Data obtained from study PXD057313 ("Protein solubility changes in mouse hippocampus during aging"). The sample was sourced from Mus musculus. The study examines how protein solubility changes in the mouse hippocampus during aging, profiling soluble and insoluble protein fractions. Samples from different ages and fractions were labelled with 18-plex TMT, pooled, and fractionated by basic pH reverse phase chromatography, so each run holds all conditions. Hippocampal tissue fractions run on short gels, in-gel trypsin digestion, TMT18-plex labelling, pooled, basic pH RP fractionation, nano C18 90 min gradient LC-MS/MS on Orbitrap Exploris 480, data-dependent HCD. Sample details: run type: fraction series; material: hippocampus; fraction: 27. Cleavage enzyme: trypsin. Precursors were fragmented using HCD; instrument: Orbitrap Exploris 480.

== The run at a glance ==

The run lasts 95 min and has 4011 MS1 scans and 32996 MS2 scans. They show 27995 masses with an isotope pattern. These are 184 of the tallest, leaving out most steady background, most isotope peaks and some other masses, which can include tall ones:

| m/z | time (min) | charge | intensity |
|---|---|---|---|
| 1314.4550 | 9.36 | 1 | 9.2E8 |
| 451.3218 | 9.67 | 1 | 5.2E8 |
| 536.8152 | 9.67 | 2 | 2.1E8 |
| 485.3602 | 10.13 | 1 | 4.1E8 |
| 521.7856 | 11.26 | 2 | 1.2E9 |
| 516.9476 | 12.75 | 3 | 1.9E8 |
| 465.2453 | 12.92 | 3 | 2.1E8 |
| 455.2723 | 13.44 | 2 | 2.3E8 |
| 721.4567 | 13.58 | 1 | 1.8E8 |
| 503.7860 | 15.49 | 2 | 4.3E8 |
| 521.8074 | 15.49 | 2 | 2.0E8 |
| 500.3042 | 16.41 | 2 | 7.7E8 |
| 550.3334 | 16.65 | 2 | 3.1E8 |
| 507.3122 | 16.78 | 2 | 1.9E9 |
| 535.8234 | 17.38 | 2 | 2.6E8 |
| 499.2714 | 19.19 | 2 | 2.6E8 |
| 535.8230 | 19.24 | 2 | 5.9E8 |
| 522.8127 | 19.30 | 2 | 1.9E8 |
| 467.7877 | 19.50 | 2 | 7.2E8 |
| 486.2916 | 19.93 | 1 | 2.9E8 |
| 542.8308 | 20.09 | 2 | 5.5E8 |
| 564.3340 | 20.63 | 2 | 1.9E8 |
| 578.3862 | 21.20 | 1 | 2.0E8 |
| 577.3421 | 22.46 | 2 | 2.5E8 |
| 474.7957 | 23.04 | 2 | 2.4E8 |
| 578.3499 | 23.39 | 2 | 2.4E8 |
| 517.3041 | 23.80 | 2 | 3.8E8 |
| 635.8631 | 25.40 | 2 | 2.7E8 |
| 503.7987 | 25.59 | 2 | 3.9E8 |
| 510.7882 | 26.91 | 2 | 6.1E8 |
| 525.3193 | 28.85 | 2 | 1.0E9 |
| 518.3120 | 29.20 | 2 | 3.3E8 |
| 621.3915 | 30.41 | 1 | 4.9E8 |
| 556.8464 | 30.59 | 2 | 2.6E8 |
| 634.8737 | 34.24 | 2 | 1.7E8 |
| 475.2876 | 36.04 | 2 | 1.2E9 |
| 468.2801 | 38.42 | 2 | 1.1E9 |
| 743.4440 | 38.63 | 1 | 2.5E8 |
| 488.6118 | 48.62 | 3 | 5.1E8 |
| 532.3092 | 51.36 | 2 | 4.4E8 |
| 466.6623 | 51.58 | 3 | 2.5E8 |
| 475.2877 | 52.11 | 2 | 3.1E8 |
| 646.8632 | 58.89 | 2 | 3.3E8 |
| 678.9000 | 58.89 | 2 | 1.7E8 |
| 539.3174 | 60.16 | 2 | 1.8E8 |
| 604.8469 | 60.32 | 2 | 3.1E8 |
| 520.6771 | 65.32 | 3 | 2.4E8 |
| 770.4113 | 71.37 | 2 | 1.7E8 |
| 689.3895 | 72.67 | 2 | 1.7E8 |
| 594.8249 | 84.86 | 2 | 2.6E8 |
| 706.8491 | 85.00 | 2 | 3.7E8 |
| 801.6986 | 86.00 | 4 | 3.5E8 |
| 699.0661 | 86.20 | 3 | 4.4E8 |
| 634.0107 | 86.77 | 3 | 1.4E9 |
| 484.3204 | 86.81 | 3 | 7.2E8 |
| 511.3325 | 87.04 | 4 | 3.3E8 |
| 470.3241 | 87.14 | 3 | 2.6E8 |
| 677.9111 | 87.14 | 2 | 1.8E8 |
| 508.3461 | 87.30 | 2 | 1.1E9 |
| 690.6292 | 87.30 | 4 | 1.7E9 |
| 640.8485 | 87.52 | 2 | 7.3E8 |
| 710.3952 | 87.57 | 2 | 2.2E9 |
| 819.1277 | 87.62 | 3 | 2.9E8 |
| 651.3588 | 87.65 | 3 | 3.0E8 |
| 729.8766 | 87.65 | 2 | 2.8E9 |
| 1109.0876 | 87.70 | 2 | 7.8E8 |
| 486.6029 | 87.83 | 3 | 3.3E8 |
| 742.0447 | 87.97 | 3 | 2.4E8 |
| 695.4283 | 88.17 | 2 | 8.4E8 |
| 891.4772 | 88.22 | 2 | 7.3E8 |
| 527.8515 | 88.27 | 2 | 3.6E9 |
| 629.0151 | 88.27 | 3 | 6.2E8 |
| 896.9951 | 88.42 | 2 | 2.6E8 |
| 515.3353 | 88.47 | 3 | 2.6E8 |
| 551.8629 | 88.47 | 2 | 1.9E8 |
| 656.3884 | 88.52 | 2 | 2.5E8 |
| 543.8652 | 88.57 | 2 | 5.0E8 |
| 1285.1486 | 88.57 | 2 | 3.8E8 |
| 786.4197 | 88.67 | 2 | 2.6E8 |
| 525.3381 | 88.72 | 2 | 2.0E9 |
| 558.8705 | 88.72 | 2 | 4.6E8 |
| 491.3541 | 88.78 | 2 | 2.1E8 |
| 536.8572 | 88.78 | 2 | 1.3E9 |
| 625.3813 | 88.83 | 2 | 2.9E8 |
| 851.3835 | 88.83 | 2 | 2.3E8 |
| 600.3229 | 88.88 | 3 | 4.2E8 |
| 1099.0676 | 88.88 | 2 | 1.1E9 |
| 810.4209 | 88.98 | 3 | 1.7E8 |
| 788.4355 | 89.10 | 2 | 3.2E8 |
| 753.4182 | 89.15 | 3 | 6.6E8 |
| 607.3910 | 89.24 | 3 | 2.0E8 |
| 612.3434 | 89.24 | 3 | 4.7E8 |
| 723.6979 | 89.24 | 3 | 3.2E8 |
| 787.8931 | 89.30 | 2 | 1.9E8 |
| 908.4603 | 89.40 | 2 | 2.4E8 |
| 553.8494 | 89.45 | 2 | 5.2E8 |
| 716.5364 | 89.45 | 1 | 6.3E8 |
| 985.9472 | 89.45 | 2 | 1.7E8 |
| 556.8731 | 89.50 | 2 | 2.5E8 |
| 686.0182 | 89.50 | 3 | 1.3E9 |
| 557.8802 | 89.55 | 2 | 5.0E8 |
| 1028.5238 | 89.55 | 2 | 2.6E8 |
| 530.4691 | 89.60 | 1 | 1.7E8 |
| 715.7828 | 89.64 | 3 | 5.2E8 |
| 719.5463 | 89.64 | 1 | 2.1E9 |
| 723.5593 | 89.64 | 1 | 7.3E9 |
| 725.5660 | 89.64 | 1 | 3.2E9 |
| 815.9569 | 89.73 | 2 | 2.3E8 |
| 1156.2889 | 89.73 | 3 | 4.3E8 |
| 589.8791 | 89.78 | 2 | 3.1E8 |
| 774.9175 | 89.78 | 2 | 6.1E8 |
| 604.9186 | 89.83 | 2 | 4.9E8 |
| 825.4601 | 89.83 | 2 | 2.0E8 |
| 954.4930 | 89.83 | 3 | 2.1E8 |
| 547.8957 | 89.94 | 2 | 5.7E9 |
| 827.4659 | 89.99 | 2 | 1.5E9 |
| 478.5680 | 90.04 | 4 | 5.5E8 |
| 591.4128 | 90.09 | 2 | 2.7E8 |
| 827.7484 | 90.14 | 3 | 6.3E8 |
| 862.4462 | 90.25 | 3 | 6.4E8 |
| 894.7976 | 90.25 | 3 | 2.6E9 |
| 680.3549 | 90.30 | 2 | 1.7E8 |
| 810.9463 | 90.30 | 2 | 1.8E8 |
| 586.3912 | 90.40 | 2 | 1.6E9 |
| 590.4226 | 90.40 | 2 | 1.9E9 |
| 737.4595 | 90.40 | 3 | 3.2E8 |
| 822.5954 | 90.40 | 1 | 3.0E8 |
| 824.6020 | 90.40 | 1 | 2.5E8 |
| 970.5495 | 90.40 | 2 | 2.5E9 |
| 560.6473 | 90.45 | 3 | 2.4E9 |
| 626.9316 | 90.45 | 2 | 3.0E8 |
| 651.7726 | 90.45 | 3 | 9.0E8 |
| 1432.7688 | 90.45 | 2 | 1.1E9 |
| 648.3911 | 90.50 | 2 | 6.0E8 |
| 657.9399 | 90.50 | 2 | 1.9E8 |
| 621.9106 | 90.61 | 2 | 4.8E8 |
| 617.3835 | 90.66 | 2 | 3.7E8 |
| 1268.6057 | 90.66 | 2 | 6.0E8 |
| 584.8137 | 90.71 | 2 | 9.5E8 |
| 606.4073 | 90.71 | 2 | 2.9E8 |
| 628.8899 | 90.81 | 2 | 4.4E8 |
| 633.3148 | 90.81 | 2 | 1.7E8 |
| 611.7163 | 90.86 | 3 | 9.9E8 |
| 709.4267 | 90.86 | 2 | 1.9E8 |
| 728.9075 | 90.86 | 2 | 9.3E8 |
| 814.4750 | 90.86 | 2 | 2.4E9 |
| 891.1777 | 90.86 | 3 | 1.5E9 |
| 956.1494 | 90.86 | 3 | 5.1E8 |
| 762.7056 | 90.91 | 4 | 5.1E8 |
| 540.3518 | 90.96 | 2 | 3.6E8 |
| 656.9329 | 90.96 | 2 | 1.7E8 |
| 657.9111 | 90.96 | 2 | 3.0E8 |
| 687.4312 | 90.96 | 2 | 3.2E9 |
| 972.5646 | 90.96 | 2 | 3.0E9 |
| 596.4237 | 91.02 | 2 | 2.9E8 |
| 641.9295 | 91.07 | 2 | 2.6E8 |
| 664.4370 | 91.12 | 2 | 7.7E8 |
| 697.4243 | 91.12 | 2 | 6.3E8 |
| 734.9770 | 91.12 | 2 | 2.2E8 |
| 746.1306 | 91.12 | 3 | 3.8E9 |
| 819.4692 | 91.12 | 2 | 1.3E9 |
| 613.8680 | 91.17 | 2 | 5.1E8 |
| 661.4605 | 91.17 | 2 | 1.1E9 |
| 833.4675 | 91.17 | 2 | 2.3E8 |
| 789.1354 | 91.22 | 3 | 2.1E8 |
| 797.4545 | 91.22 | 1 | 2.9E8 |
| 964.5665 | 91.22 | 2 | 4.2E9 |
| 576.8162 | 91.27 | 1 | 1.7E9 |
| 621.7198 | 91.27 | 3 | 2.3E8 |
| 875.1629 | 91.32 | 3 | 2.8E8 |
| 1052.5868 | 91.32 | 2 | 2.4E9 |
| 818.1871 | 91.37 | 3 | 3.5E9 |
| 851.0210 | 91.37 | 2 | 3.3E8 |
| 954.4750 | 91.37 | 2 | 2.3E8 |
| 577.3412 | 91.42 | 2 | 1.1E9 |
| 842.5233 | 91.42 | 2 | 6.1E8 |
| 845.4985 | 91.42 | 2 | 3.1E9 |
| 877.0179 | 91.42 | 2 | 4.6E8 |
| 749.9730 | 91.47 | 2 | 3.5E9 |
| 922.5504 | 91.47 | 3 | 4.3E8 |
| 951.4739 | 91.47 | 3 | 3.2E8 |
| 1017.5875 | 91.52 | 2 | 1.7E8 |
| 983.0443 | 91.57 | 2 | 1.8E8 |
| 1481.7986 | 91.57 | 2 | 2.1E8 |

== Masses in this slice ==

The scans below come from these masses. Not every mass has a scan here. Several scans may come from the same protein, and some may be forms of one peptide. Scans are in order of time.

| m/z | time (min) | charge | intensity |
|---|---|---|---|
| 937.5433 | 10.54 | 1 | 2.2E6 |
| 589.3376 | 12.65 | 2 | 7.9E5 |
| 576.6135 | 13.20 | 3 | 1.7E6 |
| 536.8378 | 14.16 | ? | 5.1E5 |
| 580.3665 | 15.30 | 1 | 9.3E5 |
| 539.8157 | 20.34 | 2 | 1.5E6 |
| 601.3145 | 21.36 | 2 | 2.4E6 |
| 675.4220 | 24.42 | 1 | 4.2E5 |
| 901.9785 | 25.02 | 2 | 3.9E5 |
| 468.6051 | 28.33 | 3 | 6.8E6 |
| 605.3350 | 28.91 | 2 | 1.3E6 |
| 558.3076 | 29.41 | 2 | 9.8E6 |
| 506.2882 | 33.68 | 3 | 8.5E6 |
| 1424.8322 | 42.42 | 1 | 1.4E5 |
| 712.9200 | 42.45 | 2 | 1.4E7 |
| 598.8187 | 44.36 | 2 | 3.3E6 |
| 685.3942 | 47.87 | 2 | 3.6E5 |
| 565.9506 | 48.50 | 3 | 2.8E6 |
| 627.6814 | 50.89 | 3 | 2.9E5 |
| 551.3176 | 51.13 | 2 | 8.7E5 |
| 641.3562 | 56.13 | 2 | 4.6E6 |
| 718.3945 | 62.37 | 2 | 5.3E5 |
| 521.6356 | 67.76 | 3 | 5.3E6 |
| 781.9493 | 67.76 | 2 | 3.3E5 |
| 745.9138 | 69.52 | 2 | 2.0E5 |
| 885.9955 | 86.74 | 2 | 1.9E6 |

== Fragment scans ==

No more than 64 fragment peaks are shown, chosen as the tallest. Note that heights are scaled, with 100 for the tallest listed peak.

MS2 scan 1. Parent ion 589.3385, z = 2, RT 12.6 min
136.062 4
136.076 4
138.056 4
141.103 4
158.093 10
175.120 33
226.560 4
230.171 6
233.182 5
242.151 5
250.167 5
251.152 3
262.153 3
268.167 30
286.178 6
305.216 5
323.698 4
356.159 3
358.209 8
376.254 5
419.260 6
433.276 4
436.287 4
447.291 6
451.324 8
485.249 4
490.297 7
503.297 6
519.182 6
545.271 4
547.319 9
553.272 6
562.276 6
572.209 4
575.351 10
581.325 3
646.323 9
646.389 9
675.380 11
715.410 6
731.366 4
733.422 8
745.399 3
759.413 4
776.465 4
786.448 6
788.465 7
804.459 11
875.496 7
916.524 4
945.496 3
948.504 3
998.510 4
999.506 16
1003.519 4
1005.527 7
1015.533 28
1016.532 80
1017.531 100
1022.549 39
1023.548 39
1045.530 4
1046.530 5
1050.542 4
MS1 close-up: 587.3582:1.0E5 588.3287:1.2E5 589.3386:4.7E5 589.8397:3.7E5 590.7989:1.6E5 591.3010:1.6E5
Assignments:
y1 +R	175.12
y2 +S	262.15
y4 +LQ	503.30
y6 +QQ	759.41
b1 +[TMTpro]-N	419.26
b2 +Q	547.32
b3 +Q	675.38
b4 +L	788.47
b5 +Q	916.52
y1-NH3	158.09
intact tag	305.22
Proposed sequence: [TMTpro]-NQQLQSR
Assignment confidence: probable
Source protein: SLIT-ROBO Rho GTPase-activating protein 1 (Srgap1, Q91Z69)

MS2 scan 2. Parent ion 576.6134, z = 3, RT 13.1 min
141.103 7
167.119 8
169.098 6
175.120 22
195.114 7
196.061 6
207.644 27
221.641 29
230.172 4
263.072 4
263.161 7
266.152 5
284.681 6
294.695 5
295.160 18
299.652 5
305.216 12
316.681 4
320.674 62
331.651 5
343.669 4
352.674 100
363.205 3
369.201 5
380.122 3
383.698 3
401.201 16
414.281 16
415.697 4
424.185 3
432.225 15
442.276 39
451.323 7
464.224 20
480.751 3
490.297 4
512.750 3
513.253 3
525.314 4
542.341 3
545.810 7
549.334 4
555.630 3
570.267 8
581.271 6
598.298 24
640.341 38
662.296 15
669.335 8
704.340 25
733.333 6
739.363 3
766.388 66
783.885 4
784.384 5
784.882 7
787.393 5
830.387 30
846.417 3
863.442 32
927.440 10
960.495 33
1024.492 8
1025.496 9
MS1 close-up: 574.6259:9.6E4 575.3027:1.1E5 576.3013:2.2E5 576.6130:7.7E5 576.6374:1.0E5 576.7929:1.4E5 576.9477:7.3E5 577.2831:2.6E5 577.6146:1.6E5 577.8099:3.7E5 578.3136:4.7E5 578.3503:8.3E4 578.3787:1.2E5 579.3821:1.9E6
Assignments:
y1 +R	175.12
y5	662.30
y5(2+)	331.65
y6 +A	733.33
y7 +P	830.39
y7(2+)	415.70
y8 +P	927.44
y8(2+)	464.22
y9 +P	1024.49
y9(2+)	512.75
y10(2+) +D	570.27
b1 +[TMTpro]-H	442.28
b1(2+)	221.64
b2(2+) +M[Oxidation]	295.16
b3 +D	704.34
b3(2+)	352.67
b4(2+) +P	401.20
y5-CH4SO	598.30
y5-CH4SO(2+)	299.65
y6-CH4SO	669.34
y7-CH4SO	766.39
y7-CH4SO(2+)	383.70
y8-CH4SO	863.44
y8-CH4SO(2+)	432.23
y9-CH4SO	960.50
y9-CH4SO(2+)	480.75
b2-CH4SO	525.31
b3-CH4SO	640.34
b3-H2O(2+)	343.67
a1	414.28
int. PA-CO	141.10
int. PP-CO	167.12
int. PA	169.10
int. PP	195.11
int. M[Oxidation]D	263.07
int. PPA	266.15
int. PPPA	363.21
intact tag	305.22
y9(2+)+i	513.25
y9+i	1025.50
Proposed sequence: [TMTpro]-HM[Oxidation]DPPPAPM[Oxidation]QDR
Assignment confidence: secure
Source protein: Microtubule-associated protein 1B (Map1b, P14873)

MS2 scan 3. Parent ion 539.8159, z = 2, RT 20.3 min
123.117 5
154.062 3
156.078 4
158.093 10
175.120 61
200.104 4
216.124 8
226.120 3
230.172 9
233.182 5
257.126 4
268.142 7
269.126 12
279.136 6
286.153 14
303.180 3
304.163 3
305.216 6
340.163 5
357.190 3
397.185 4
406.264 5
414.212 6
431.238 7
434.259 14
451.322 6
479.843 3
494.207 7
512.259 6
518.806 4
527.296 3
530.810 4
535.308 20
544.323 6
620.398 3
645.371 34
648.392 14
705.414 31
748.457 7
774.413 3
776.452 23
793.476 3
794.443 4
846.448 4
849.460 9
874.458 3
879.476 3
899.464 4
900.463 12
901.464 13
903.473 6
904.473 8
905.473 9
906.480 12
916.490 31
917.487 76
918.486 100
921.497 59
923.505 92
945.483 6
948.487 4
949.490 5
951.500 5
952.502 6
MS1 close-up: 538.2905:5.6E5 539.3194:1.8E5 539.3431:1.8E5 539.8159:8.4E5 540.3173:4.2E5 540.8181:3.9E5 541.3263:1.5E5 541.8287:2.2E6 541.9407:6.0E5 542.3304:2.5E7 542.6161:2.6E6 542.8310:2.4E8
Assignments:
y1 +R	175.12
y2 +Q	303.18
y4 +GA	431.24
y4(2+)	216.12
y5 +L	544.32
y6 +T	645.37
b1 +[TMTpro]-E	434.26
b2 +T	535.31
b3 +L	648.39
b4 +G	705.41
b5 +A	776.45
y1-NH3	158.09
y2-NH3	286.15
y3-NH3	357.19
y4-NH3	414.21
y5-NH3	527.30
a1	406.26
a3	620.40
a5	748.46
parent-H2O(2+)	530.81
int. GAQ	257.13
intact tag	305.22
Proposed sequence: [TMTpro]-ETLGAQR
Assignment confidence: secure
Source protein: Neuronal pentraxin-2 (Nptx2, O70340)

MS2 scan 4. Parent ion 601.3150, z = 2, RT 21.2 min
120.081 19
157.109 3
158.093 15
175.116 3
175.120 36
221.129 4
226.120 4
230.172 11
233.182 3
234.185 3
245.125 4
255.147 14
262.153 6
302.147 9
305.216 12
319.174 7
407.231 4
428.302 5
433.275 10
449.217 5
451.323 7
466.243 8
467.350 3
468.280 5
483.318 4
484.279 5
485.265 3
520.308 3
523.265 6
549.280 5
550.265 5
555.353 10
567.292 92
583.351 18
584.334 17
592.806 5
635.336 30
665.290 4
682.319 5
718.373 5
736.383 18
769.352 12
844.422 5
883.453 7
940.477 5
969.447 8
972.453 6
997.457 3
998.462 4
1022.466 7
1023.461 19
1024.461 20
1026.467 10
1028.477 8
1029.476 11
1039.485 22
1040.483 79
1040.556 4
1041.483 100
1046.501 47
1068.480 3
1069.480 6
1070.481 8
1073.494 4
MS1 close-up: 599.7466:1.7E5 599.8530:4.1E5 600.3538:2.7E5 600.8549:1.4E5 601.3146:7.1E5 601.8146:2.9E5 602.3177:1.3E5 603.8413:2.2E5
Assignments:
y1 +R	175.12
y2 +S	262.15
y3 +G	319.17
y4 +F	466.24
y5 +T	567.29
y6 +D	682.32
y7 +S	769.35
b1 +[TMTpro]-Q	433.28
b2 +S	520.31
b3 +D	635.34
b4 +T	736.38
b5 +F	883.45
b6 +G	940.48
y1-H2O	157.11
y1-NH3	158.09
y2-NH3	245.13
y3-NH3	302.15
y4-NH3	449.22
y5-H2O	549.28
y5-NH3	550.27
y6-NH3	665.29
b4-H2O	718.37
parent-NH3(2+)	592.81
F immonium	120.08
intact tag	305.22
Proposed sequence: [TMTpro]-QSDTFGSR
Assignment confidence: secure
Source protein: Proline-rich coiled-coil 2B (Prrc2b, F8WHT3)

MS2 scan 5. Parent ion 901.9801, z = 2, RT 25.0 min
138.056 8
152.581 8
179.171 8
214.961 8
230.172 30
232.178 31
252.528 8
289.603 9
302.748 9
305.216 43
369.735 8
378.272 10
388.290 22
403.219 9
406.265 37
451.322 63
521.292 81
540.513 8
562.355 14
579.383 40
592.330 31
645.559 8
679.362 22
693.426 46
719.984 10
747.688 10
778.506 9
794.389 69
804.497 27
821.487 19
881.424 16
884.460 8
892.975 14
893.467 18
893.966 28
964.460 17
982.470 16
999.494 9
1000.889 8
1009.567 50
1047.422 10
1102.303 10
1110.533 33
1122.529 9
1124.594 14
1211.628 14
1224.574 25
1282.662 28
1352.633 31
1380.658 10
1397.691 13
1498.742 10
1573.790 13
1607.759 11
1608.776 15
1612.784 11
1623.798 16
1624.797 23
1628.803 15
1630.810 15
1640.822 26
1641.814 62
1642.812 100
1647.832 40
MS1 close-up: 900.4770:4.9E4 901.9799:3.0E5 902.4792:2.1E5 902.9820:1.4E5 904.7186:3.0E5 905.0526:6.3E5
Assignments:
y1 +K[TMTpro]	451.32
y2 +Q	579.38
y3 +N	693.43
y4 +Q	821.49
y6 +ST	1009.57
y7 +D	1124.59
y8 +S	1211.63
y9 +A	1282.66
y10 +D	1397.69
b1 +[TMTpro]-T	406.27
b2 +D	521.29
b3 +A	592.33
b4 +S	679.36
b5 +D	794.39
b6 +S	881.42
b7 +T	982.47
b8 +Q	1110.53
b9 +N	1224.57
b10 +Q	1352.63
y2-NH3	562.36
y10-NH3	1380.66
b7-H2O	964.46
a1	378.27
parent-H2O(2+)	892.98
parent-NH3(2+)	893.47
intact tag	305.22
parent-NH3(2+)+i	893.97
Proposed sequence: [TMTpro]-TDASDSTQNQK[TMTpro]
Assignment confidence: secure
Source protein: Secreted frizzled-related protein 3 (Frzb, P97401)

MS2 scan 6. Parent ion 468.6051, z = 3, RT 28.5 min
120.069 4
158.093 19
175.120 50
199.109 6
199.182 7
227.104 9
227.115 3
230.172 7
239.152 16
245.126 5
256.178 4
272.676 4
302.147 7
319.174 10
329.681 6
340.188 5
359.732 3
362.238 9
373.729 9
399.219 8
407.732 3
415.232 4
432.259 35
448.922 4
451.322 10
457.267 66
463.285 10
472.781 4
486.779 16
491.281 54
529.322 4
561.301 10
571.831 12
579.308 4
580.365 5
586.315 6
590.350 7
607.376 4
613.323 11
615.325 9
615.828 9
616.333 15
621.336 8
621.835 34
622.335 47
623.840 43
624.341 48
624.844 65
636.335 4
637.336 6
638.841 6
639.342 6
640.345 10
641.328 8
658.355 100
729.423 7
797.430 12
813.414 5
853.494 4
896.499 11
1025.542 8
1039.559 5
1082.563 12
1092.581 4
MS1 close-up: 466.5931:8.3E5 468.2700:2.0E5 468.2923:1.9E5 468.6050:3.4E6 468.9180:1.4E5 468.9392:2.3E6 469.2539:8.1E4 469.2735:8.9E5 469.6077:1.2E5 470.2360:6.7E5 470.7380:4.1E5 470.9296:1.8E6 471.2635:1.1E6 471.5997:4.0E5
Assignments:
y1 +R	175.12
y3 +GS	319.17
y4 +L	432.26
y5 +E	561.30
y6 +P	658.36
y6(2+)	329.68
y7(2+) +R	407.73
y8(2+) +V	457.27
b1 +[TMTpro]-G	362.24
b2 +E	491.28
b3 +V	590.35
b4(2+) +R	373.73
b6(2+) +PE	486.78
b8(2+) +LG	571.83
y1-NH3	158.09
y2-NH3	245.13
y3-NH3	302.15
y4-NH3	415.23
y6-H2O	640.35
y6-NH3	641.33
y7-NH3	797.43
y7-NH3(2+)	399.22
y8-NH3	896.50
y9-NH3	1025.54
b4-NH3	729.42
a2	463.29
int. PE-CO	199.11
int. PE	227.10
int. VR	256.18
int. PEL	340.19
Proposed sequence: [TMTpro]-GEVRPELGSR
Assignment confidence: secure
Source protein: Multifunctional protein CAD (Cad, B2RQC6)

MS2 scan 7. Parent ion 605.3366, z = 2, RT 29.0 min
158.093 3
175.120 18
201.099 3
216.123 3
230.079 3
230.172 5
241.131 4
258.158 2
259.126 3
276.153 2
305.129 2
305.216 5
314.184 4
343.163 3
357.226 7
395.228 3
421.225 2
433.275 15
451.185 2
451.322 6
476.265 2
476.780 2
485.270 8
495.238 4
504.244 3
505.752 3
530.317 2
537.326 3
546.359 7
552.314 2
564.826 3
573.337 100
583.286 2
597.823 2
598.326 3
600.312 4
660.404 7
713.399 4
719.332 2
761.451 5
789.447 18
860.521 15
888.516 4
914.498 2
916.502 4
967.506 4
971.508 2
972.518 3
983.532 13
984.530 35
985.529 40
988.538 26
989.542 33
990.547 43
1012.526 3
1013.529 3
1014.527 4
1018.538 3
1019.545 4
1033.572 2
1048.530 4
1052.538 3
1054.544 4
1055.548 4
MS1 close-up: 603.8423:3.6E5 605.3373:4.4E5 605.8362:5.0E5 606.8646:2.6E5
Assignments:
y1 +R	175.12
y3 +VM[Oxidation]	421.23
b1 +[TMTpro]-Q	433.28
b2 +I	546.36
b3 +N	660.40
b4 +E	789.45
b5 +V	888.52
y1-NH3	158.09
y2-CH4SO	258.16
y2-NH3	305.13
y3-CH4SO	357.23
y5-CH4SO	600.31
y6-CH4SO	713.40
a4	761.45
a5	860.52
parent-CH4SO(2+)	573.34
intact tag	305.22
Proposed sequence: [TMTpro]-QINEVM[Oxidation]R
Assignment confidence: probable
Source protein: Amyloid beta precursor like protein 1 (Aplp1, Q03157)

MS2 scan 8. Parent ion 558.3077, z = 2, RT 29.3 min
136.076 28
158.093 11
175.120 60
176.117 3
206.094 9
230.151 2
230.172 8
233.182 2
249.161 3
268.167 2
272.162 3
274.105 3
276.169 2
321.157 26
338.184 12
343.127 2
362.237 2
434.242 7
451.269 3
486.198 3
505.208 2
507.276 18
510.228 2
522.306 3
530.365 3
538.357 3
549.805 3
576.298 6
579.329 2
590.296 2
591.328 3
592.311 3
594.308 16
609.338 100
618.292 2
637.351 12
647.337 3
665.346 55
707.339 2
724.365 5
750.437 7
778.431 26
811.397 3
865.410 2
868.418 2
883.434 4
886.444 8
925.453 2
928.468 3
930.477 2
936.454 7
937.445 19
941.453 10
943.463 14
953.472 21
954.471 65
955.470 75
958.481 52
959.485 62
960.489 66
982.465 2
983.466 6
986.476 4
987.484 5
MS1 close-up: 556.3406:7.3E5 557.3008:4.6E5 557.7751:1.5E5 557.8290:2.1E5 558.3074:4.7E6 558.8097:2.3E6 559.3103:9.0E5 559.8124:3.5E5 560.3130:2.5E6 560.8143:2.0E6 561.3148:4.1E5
Assignments:
y1 +R	175.12
y2 +Y	338.18
y3 +I	451.27
y4 +A	522.31
y5 +S	609.34
y6 +D	724.37
b2 +[TMTpro]-SD	507.28
b3 +S	594.31
b4 +A	665.35
b5 +I	778.43
y1-NH3	158.09
y2-NH3	321.16
y3-NH3	434.24
y5-H2O	591.33
y5-NH3	592.31
y6-NH3	707.34
b3-H2O	576.30
b4-H2O	647.34
a4	637.35
a5	750.44
int. SAI	272.16
int. DSA	274.11
Y immonium	136.08
Proposed sequence: [TMTpro]-SDSAIYR
Assignment confidence: secure
Source protein: Junctional adhesion molecule C (Jam3, Q9D8B7)

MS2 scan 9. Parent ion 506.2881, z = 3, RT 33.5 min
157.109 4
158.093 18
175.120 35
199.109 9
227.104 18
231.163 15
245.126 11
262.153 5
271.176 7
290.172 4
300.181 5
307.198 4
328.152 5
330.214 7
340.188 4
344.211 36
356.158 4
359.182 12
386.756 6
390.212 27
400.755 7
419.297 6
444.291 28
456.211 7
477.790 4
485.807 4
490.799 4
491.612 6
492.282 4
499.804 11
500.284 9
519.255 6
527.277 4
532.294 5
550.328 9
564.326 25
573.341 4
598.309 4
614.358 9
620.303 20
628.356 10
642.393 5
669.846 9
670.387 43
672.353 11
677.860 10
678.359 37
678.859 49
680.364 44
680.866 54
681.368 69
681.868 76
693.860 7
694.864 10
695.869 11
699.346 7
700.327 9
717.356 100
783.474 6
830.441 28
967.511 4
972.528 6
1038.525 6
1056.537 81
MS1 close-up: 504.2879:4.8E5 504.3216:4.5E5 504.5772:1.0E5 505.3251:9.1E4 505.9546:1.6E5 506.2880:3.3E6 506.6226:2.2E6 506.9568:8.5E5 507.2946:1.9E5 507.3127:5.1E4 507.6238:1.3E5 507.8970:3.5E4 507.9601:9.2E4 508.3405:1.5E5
Assignments:
y1 +R	175.12
y2 +S	262.15
y3 +Q	390.21
y4 +E	519.26
y5 +T	620.30
y6 +P	717.36
y6(2+)	359.18
y7 +I	830.44
y9 +PE	1056.54
b1(2+) +[TMTpro]-R	231.16
b3(2+) +PE	344.21
b4(2+) +I	400.76
b6(2+) +PT	499.80
b7(2+) +E	564.33
b8(2+) +Q	628.36
y1-H2O	157.11
y1-NH3	158.09
y2-NH3	245.13
y6-H2O	699.35
y6-NH3	700.33
y9-H2O	1038.53
b2-NH3(2+)	271.18
b3-NH3	670.39
b4-NH3	783.47
b6-H2O(2+)	490.80
parent-H2O(3+)	500.28
int. PT	199.11
int. PE	227.10
int. PTE	328.15
int. PEI	340.19
int. PTEQ	456.21
Proposed sequence: [TMTpro]-RPEIPTEQSR
Assignment confidence: secure
Source protein: ER membrane protein complex subunit 1 (Emc1, Q8C7X2)

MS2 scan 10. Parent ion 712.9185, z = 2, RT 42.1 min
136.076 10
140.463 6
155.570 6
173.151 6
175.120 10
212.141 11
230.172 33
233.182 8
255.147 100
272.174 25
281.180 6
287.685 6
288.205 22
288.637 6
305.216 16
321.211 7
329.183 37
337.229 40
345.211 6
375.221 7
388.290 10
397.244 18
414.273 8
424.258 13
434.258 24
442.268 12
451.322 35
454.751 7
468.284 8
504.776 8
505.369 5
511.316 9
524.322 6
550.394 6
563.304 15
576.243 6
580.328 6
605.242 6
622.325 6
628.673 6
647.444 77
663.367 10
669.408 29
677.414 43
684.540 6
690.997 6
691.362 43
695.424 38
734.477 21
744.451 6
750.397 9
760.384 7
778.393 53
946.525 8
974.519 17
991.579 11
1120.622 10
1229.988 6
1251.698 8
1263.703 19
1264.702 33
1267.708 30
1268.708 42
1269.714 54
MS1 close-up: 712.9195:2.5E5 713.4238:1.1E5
Assignments:
y1 +K[TMTpro]	451.32
y2 +V	550.39
y3 +P	647.44
y4 +S	734.48
y6 +EQ	991.58
b1 +[TMTpro]-E	434.26
b2 +E	563.30
b3 +Q	691.36
b4 +S	778.39
b6 +PV	974.52
b4-H2O	760.38
a3	663.37
a4	750.40
a6	946.53
intact tag	305.22
Proposed sequence: [TMTpro]-EEQSPVK[TMTpro]
Assignment confidence: secure
Source protein: Microtubule-associated protein 1B (Map1b, P14873)

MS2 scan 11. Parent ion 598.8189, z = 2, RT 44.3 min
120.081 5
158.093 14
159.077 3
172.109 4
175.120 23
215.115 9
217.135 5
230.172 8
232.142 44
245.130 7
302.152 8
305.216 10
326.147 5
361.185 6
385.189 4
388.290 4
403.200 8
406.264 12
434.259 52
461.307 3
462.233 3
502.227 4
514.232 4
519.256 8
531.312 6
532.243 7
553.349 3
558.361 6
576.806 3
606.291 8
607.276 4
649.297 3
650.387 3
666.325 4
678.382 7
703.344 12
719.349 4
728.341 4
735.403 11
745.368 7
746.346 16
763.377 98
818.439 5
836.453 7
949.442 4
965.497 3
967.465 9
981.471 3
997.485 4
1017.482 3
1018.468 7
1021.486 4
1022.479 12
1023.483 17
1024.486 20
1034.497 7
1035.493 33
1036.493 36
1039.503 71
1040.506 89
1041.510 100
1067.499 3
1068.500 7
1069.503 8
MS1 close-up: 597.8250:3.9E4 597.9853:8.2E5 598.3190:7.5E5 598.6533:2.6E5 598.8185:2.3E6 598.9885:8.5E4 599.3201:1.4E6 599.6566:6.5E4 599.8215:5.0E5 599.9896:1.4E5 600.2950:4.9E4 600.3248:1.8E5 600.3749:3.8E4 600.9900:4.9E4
Assignments:
y1 +R	175.12
y2 +G	232.14
y3 +E	361.19
y4 +T	462.23
y5 +G	519.26
y6 +F	666.33
y7 +P	763.38
b1 +[TMTpro]-E	434.26
b2 +P	531.31
b3 +F	678.38
b4 +G	735.40
b5 +T	836.45
b6 +E	965.50
y1-NH3	158.09
y2-NH3	215.12
y5-NH3	502.23
y6-NH3	649.30
y7-H2O	745.37
y7-NH3	746.35
b5-H2O	818.44
a1	406.26
a3	650.39
int. PFG	302.15
int. PFGT	403.20
int. PFGTE	532.24
F immonium	120.08
intact tag	305.22
Proposed sequence: [TMTpro]-EPFGTEGR
Assignment confidence: secure
Source protein: Glucose-6-phosphate 1-dehydrogenase 2 (G6pd2, P97324) (or a close relative)

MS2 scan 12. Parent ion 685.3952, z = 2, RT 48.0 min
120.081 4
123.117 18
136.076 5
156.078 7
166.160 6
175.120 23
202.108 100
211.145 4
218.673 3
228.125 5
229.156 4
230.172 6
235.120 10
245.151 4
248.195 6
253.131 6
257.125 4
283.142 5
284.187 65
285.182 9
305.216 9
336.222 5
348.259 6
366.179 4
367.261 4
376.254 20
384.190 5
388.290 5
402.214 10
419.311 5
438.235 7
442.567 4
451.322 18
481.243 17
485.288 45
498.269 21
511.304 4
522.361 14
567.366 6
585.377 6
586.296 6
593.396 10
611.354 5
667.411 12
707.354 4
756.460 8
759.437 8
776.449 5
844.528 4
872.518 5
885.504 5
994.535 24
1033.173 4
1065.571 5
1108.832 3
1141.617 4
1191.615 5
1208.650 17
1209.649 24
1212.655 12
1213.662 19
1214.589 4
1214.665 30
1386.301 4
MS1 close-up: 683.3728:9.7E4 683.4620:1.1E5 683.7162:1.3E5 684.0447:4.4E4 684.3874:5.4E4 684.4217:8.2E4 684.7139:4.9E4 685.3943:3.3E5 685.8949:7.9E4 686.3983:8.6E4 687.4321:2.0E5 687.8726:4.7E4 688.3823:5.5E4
Assignments:
y1 +R	175.12
y4 +PPE	498.27
y5 +I	611.35
y9	994.54
b1 +[TMTpro]-A	376.25
b5	759.44
b6 +I	872.52
y3-NH3	384.19
y4-NH3	481.24
a1	348.26
a6	844.53
intact tag	305.22
Proposed sequence: [TMTpro]-APANTIPPER
Assignment confidence: probable
Source protein: Mitochondrial antiviral-signaling protein (Mavs, Q8VCF0)

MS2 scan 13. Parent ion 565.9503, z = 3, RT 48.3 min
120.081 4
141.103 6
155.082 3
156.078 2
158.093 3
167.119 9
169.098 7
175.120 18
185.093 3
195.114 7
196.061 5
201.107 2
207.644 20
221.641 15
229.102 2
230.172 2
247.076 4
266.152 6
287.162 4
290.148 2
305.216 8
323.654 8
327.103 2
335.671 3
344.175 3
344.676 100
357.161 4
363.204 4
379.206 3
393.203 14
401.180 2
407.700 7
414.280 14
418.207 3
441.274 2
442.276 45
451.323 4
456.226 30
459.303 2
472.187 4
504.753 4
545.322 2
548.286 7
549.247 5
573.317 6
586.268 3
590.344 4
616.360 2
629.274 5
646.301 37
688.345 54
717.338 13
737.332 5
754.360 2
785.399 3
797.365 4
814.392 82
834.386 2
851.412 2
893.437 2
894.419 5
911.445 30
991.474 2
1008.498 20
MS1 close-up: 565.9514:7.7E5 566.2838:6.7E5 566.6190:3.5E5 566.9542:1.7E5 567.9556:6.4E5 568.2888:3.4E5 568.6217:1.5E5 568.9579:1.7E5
Against scan 2, this peptide measures about 31.99 Da lighter. Recurring here: that scan's b1, b1(2+) and y1.
Assignments:
y1 +R	175.12
y2 +D	290.15
y3 +Q	418.21
y4 +M	549.25
y5 +P	646.30
y5(2+)	323.65
y6 +A	717.34
y7 +P	814.39
y7(2+)	407.70
y8 +P	911.45
y8(2+)	456.23
y9 +P	1008.50
y9(2+)	504.75
b1 +[TMTpro]-H	442.28
b1(2+)	221.64
b2 +M	573.32
b2(2+)	287.16
b3 +D	688.35
b3(2+)	344.68
b4 +P	785.40
b4(2+)	393.20
y1-NH3	158.09
y3-NH3	401.18
y5-NH3	629.27
y7-NH3	797.37
y8-H2O	893.44
y8-NH3	894.42
y9-NH3	991.47
b3-H2O(2+)	335.67
a1	414.28
a2	545.32
int. PA-CO	141.10
int. PP-CO	167.12
int. PA	169.10
int. PP	195.11
int. PM-CO	201.11
int. PM	229.10
int. MD	247.08
int. PPA	266.15
int. PMQ	357.16
int. PPPA	363.20
int. PMQD	472.19
intact tag	305.22
Proposed sequence: [TMTpro]-HMDPPPAPMQDR
Assignment confidence: secure
Source protein: Microtubule-associated protein 1B (Map1b, P14873)

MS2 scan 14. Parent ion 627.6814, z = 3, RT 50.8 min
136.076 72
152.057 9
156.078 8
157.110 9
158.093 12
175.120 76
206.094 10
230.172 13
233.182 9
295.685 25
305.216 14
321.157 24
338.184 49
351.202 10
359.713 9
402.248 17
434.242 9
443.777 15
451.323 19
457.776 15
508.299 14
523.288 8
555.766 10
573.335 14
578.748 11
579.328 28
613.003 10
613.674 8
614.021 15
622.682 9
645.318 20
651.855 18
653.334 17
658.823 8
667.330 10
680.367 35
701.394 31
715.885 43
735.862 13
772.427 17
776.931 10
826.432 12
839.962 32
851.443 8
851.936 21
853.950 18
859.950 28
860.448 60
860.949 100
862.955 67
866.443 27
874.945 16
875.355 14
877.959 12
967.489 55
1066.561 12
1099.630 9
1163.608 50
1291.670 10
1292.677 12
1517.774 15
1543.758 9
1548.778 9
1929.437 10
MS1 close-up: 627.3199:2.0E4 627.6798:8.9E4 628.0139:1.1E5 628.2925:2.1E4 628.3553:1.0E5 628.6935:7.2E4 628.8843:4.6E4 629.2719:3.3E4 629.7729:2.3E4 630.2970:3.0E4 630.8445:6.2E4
Assignments:
y1 +R	175.12
y2 +Y	338.18
y5 +GAL	579.33
y8 +GTE	866.44
y9 +T	967.49
y10 +V	1066.56
y11 +P	1163.61
y12 +Q	1291.67
b2(2+) +[TMTpro]-ER	295.69
b3(2+) +Q	359.71
b5(2+) +PV	457.78
b6(2+) +T	508.30
b9(2+) +GTE	651.86
b10(2+) +G	680.37
b11(2+) +A	715.89
b12(2+) +L	772.43
y1-H2O	157.11
y1-NH3	158.09
y2-NH3	321.16
y3-NH3	434.24
b2-NH3	573.34
b3-NH3	701.39
b3-NH3(2+)	351.20
Y immonium	136.08
intact tag	305.22
y12+i	1292.68
Proposed sequence: [TMTpro]-ERQPVTGTEGALYR
Assignment confidence: secure
Source protein: LIM and cysteine-rich domains protein 1 (Lmcd1, Q8VEE1)

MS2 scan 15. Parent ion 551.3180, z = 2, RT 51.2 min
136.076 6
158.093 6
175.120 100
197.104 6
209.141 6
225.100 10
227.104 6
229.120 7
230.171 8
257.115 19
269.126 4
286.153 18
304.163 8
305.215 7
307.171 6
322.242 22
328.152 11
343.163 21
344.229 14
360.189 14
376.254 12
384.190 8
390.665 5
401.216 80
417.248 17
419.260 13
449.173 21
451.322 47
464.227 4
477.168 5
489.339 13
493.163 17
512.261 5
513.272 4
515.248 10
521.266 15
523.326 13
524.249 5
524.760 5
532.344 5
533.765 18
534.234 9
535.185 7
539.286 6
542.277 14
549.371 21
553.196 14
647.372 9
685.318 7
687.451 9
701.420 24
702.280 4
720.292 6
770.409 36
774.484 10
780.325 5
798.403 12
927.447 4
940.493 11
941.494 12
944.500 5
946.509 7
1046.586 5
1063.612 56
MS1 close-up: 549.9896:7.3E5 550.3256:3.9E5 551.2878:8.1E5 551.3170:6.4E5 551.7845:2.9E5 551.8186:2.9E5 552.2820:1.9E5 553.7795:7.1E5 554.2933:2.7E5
Assignments:
y1 +R	175.12
y2 +E	304.16
y3 +P	401.22
b1 +[TMTpro]-A	376.25
b2 +L	489.34
b4 +PD	701.42
y1-NH3	158.09
y2-H2O	286.15
y3-NH3	384.19
intact tag	305.22
Proposed sequence: [TMTpro]-ALPDPER
Assignment confidence: probable
Source protein: Processing of 1, ribonuclease P/MRP family, (S. cerevisiae) (Pop1, Q8K205)

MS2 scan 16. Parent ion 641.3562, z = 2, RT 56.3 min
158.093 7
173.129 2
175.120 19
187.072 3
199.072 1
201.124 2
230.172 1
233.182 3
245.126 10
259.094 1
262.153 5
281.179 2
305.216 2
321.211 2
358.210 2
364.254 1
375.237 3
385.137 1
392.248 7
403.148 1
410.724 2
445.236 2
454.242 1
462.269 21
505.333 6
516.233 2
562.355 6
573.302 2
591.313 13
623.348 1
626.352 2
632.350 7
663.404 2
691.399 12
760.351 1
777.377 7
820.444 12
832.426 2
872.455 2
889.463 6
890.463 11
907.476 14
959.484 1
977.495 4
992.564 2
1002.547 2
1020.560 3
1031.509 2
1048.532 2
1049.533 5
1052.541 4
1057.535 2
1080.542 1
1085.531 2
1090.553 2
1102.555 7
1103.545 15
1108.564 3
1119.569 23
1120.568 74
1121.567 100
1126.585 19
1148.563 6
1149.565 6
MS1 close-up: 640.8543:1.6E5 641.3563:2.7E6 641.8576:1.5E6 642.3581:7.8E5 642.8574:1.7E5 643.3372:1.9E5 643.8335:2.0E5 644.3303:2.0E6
Assignments:
y1 +R	175.12
y2 +S	262.15
y3 +L	375.24
y4 +S	462.27
y5 +E	591.31
y7 +GE	777.38
y8 +L	890.46
b1 +[TMTpro]-S	392.25
b2 +L	505.33
b3 +G	562.36
b4 +E	691.40
b5 +E	820.44
b6 +S	907.48
b7 +L	1020.56
y1-NH3	158.09
y2-NH3	245.13
y3-NH3	358.21
y5-H2O	573.30
y7-NH3	760.35
y8-H2O	872.46
b6-H2O	889.46
b7-H2O	1002.55
a1	364.25
a4	663.40
a7	992.56
parent-H2O(2+)	632.35
int. GEES	403.15
intact tag	305.22
Proposed sequence: [TMTpro]-SLGEESLSR
Assignment confidence: secure
Source protein: 1-phosphatidylinositol 4,5-bisphosphate phosphodiesterase beta-3 (Plcb3, P51432)

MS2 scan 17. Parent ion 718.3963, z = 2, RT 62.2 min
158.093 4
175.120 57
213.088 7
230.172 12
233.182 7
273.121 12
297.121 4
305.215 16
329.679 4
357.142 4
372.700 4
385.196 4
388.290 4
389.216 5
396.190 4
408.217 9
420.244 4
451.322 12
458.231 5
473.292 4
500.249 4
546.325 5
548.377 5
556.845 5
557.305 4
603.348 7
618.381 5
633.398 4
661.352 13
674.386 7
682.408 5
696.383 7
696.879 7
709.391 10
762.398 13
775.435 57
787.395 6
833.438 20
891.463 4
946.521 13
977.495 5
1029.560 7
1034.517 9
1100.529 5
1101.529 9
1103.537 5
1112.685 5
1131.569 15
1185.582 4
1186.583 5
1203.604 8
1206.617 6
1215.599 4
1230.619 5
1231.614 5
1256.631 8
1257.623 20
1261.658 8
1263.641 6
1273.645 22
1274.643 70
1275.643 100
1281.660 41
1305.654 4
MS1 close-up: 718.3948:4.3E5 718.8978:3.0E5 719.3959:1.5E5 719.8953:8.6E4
Assignments:
y1 +R	175.12
y3 +VD	389.22
y5 +LT	603.35
y6 +A	674.39
y7 +T	775.44
y9 +SD	977.50
y10 +G	1034.52
b3 +[TMTpro]-PGS	546.33
b4 +D	661.35
b5 +T	762.40
b6 +A	833.44
b7 +L	946.52
b10 +TVD	1261.66
y1-NH3	158.09
y2-NH3	273.12
b8-H2O	1029.56
parent-H2O(2+)	709.39
intact tag	305.22
Proposed sequence: [TMTpro]-PGSDTALTVDR
Assignment confidence: secure
Source protein: Transmembrane and coiled-coil domain protein 3 (Tmcc3, Q8R310)

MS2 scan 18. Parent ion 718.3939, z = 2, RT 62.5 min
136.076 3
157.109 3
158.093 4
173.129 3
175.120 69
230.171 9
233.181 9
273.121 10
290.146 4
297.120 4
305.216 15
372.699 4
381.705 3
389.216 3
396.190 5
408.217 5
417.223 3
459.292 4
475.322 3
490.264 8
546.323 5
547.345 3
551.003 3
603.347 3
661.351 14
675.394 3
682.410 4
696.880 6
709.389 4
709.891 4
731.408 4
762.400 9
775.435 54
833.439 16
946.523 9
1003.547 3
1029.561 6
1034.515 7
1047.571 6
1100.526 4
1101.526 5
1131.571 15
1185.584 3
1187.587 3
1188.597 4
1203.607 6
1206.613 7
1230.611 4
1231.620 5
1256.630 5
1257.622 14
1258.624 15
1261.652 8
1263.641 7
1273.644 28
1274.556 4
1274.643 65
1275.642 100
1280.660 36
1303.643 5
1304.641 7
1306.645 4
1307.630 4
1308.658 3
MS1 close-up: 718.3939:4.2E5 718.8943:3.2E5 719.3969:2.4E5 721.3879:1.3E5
Same precursor as scan 17 and at about the same time. The peaks in common include that scan's b5, b6, b7, y1, y3, y5, y7 and y10.
Assignments:
y1 +R	175.12
y2 +D	290.15
y3 +V	389.22
y4 +T	490.26
y5 +L	603.35
y7 +TA	775.44
y10 +GSD	1034.52
b2 +[TMTpro]-PG	459.29
b3 +S	546.32
b4 +D	661.35
b5 +T	762.40
b6 +A	833.44
b7 +L	946.52
b8 +T	1047.57
y1-H2O	157.11
y1-NH3	158.09
y2-NH3	273.12
b8-H2O	1029.56
parent-H2O(2+)	709.39
intact tag	305.22
parent-H2O(2+)+i	709.89
Proposed sequence: [TMTpro]-PGSDTALTVDR
Assignment confidence: secure
Source protein: Transmembrane and coiled-coil domain protein 3 (Tmcc3, Q8R310)

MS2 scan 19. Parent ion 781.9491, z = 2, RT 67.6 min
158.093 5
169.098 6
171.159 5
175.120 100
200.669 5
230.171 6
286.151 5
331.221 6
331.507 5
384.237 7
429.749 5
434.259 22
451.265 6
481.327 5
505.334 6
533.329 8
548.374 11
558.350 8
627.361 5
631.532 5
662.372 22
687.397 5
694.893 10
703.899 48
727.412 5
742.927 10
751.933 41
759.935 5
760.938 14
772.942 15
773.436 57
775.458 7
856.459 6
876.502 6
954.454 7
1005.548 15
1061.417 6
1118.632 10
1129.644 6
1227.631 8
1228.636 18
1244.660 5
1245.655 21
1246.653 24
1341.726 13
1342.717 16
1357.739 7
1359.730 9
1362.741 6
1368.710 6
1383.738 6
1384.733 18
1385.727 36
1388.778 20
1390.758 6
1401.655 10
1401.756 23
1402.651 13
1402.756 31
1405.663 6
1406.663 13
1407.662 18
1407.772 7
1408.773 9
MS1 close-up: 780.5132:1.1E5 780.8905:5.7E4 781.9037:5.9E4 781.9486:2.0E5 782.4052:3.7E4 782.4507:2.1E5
Assignments:
y1 +R	175.12
y2 +R	331.22
y4 +IN	558.35
y5 +E	687.40
y7(2+) +LT	451.27
y9 +VE	1129.64
b1 +[TMTpro]-E	434.26
b2 +V	533.33
b3 +E	662.37
b4 +L	775.46
b5 +T	876.50
b6 +E	1005.55
b7 +I	1118.63
b9 +NR	1388.78
b9(2+)	694.89
y1-NH3	158.09
a2	505.33
parent-H2O(2+)	772.94
parent-NH3(2+)	773.44
int. INR	384.24
Proposed sequence: [TMTpro]-EVELTEINRR
Assignment confidence: secure
Source protein: 1-phosphatidylinositol 4,5-bisphosphate phosphodiesterase beta-3 (Plcb3, P51432)

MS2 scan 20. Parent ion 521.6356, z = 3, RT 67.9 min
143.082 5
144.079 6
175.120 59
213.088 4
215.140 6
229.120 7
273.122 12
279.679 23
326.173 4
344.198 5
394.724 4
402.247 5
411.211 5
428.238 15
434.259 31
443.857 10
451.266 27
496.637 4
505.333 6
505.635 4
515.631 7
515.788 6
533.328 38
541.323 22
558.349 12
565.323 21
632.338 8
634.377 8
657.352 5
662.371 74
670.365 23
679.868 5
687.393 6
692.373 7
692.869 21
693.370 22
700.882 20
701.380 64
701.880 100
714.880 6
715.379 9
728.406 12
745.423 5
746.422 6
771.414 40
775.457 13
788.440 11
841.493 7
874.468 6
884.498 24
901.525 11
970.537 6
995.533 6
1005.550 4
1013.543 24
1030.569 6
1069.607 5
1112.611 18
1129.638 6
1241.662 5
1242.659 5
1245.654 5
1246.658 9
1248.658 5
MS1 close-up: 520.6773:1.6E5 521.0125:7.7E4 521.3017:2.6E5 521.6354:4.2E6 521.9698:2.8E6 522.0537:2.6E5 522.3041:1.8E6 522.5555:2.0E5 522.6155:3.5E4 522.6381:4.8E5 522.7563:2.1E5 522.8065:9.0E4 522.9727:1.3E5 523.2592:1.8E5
Same neutral mass as scan 19, at another charge and at about the same time. The peaks in common include scan 19's b3, b4, b6, y1, y4, y5, y7(2+) and y9.
Assignments:
y1 +R	175.12
y4 +INR	558.35
y4(2+)	279.68
y5 +E	687.39
y5(2+)	344.20
y6 +T	788.44
y6(2+)	394.72
y7 +L	901.53
y7(2+)	451.27
y8 +E	1030.57
y8(2+)	515.79
y9 +V	1129.64
y9(2+)	565.32
b1 +[TMTpro]-E	434.26
b2 +V	533.33
b3 +E	662.37
b4 +L	775.46
b6 +TE	1005.55
y3-NH3	428.24
y4-NH3	541.32
y5-NH3	670.37
y6-NH3	771.41
y7-NH3	884.50
y8-NH3	1013.54
y9-NH3	1112.61
a2	505.33
a3	634.38
parent-H2O(3+)	515.63
int. LT	215.14
int. VE	229.12
Proposed sequence: [TMTpro]-EVELTEINRR
Assignment confidence: secure
Source protein: 1-phosphatidylinositol 4,5-bisphosphate phosphodiesterase beta-3 (Plcb3, P51432)

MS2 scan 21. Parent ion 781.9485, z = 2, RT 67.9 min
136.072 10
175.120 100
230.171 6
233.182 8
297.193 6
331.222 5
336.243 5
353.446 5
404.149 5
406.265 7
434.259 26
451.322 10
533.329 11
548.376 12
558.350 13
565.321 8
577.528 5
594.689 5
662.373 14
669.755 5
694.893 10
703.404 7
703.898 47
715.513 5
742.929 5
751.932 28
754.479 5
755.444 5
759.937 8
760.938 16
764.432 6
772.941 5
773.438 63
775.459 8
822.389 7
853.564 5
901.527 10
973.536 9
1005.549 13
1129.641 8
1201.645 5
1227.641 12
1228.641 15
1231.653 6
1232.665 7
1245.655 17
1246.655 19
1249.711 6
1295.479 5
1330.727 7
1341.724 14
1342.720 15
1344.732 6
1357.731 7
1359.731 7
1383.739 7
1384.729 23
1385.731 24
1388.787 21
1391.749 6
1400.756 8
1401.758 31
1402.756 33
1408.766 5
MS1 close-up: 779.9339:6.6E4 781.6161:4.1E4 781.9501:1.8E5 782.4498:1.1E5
The same precursor as scan 19 and at about the same time. Recurring here: that scan's b4, b6, b9, b9(2+), y1, y2, y4 and y9.
Assignments:
y1 +R	175.12
y2 +R	331.22
y4 +IN	558.35
y7 +LTE	901.53
y9 +VE	1129.64
y9(2+)	565.32
b1 +[TMTpro]-E	434.26
b2 +V	533.33
b3 +E	662.37
b4 +L	775.46
b6 +TE	1005.55
b9 +INR	1388.79
b9(2+)	694.89
a1	406.27
parent-H2O(2+)	772.94
parent-NH3(2+)	773.44
Proposed sequence: [TMTpro]-EVELTEINRR
Assignment confidence: secure
Source protein: 1-phosphatidylinositol 4,5-bisphosphate phosphodiesterase beta-3 (Plcb3, P51432)

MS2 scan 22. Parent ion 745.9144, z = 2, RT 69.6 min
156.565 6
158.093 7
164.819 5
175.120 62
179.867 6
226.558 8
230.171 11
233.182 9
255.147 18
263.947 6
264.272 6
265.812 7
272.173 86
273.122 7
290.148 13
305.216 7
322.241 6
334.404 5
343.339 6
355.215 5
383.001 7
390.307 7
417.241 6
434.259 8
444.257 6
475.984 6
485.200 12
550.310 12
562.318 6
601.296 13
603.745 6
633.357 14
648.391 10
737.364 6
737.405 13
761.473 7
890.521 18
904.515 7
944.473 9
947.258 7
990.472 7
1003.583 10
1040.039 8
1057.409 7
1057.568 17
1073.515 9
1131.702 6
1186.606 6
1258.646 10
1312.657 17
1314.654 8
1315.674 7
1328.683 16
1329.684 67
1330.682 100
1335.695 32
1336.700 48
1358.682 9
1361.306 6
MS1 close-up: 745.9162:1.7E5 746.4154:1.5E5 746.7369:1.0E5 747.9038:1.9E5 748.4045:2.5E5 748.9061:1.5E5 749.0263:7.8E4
Assignments:
y1 +R	175.12
y2 +P	272.17
y10	1057.57
b1 +[TMTpro]-E	434.26
b2 +Q	562.32
b3 +A	633.36
b6 +ISA	904.52
b7 +V	1003.58
y1-NH3	158.09
y2-NH3	255.15
parent-NH3(2+)	737.41
intact tag	305.22
Proposed sequence: [TMTpro]-EQAISAVSEPR
Assignment confidence: secure
Source protein: Tyrosine-protein phosphatase non-receptor type 21 (Ptpn21, Q62136)

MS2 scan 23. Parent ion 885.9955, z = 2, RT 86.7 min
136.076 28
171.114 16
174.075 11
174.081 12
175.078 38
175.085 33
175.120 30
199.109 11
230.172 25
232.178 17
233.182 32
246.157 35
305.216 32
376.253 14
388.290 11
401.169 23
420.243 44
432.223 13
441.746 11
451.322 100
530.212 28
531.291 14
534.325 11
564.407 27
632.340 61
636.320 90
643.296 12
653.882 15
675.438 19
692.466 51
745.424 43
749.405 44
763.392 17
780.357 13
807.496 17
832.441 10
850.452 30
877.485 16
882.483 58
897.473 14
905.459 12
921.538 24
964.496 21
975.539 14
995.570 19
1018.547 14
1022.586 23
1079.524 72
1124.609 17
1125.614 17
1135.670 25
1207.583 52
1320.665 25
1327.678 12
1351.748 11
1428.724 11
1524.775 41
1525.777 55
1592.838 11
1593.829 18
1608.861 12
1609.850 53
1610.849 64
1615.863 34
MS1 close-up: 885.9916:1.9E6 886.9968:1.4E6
Assignments:
y1 +K[TMTpro]	451.32
y2 +I	564.41
y3 +Q	692.47
y4 +D	807.50
y5 +N	921.54
y6 +T	1022.59
y7 +L	1135.67
y9 +TD	1351.75
b1 +[TMTpro]-D	420.24
b3 +TD	636.32
b4 +L	749.41
b5 +T	850.45
b6 +N	964.50
b7 +D	1079.52
b8 +Q	1207.58
b9 +I	1320.67
y3-NH3	675.44
b5-H2O	832.44
parent-NH3(2+)	877.49
intact tag	305.22
Proposed sequence: [TMTpro]-DTDLTNDQIK[TMTpro]
Assignment confidence: secure
Source protein: RNA-binding protein 12B-A (Rbm12b1, Q80YR9) (or a close relative)

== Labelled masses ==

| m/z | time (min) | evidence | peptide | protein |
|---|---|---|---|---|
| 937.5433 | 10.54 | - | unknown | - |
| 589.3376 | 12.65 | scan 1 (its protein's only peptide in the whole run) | [TMTpro]-NQQLQSR | Srgap1 (rests on one peptide) |
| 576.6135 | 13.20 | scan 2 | [TMTpro]-HM[Oxidation]DPPPAPM[Oxidation]QDR | Map1b |
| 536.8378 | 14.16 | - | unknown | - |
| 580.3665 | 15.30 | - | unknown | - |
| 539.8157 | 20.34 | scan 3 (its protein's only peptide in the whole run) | [TMTpro]-ETLGAQR | Nptx2 (rests on one peptide) |
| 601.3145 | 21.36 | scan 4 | [TMTpro]-QSDTFGSR | Prrc2b |
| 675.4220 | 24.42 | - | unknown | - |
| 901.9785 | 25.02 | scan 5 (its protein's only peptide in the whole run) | [TMTpro]-TDASDSTQNQK[TMTpro] | Frzb (rests on one peptide) |
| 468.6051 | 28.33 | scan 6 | [TMTpro]-GEVRPELGSR | Cad |
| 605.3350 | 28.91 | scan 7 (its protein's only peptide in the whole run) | [TMTpro]-QINEVM[Oxidation]R | Aplp1 (rests on one peptide) |
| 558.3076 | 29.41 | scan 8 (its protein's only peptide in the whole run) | [TMTpro]-SDSAIYR | Jam3 (rests on one peptide) |
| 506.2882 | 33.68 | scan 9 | [TMTpro]-RPEIPTEQSR | Emc1 |
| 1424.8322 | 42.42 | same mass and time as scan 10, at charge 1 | [TMTpro]-EEQSPVK[TMTpro] | Map1b |
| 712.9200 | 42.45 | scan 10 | [TMTpro]-EEQSPVK[TMTpro] | Map1b |
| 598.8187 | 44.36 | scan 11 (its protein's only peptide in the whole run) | [TMTpro]-EPFGTEGR | G6pd2 (or a close relative) (rests on one peptide) |
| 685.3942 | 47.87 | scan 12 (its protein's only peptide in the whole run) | [TMTpro]-APANTIPPER | Mavs (rests on one peptide) |
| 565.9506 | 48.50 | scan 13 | [TMTpro]-HMDPPPAPMQDR | Map1b |
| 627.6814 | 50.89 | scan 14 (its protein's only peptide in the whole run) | [TMTpro]-ERQPVTGTEGALYR | Lmcd1 (rests on one peptide) |
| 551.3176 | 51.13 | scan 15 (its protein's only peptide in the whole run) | [TMTpro]-ALPDPER | Pop1 (rests on one peptide) |
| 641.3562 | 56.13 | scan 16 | [TMTpro]-SLGEESLSR | Plcb3 |
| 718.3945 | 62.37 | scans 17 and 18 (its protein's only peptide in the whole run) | [TMTpro]-PGSDTALTVDR | Tmcc3 (rests on one peptide) |
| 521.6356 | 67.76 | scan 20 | [TMTpro]-EVELTEINRR | Plcb3 |
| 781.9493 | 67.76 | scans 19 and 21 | [TMTpro]-EVELTEINRR | Plcb3 |
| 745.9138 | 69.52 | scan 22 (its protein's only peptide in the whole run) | [TMTpro]-EQAISAVSEPR | Ptpn21 (rests on one peptide) |
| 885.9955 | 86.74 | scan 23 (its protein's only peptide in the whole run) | [TMTpro]-DTDLTNDQIK[TMTpro] | Rbm12b1 (or a close relative) (rests on one peptide) |

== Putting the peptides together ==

- Scans 2, 10 and 13: 2 peptides of Microtubule-associated protein 1B (Map1b, P14873). These scans cover residues 611-617 and 2193-2204 of its 2464 residues.
- Scans 16, 19, 20 and 21: 2 peptides of 1-phosphatidylinositol 4,5-bisphosphate phosphodiesterase beta-3 (Plcb3, P51432). These scans cover residues 537-545 and 1118-1127 of its 1234 residues.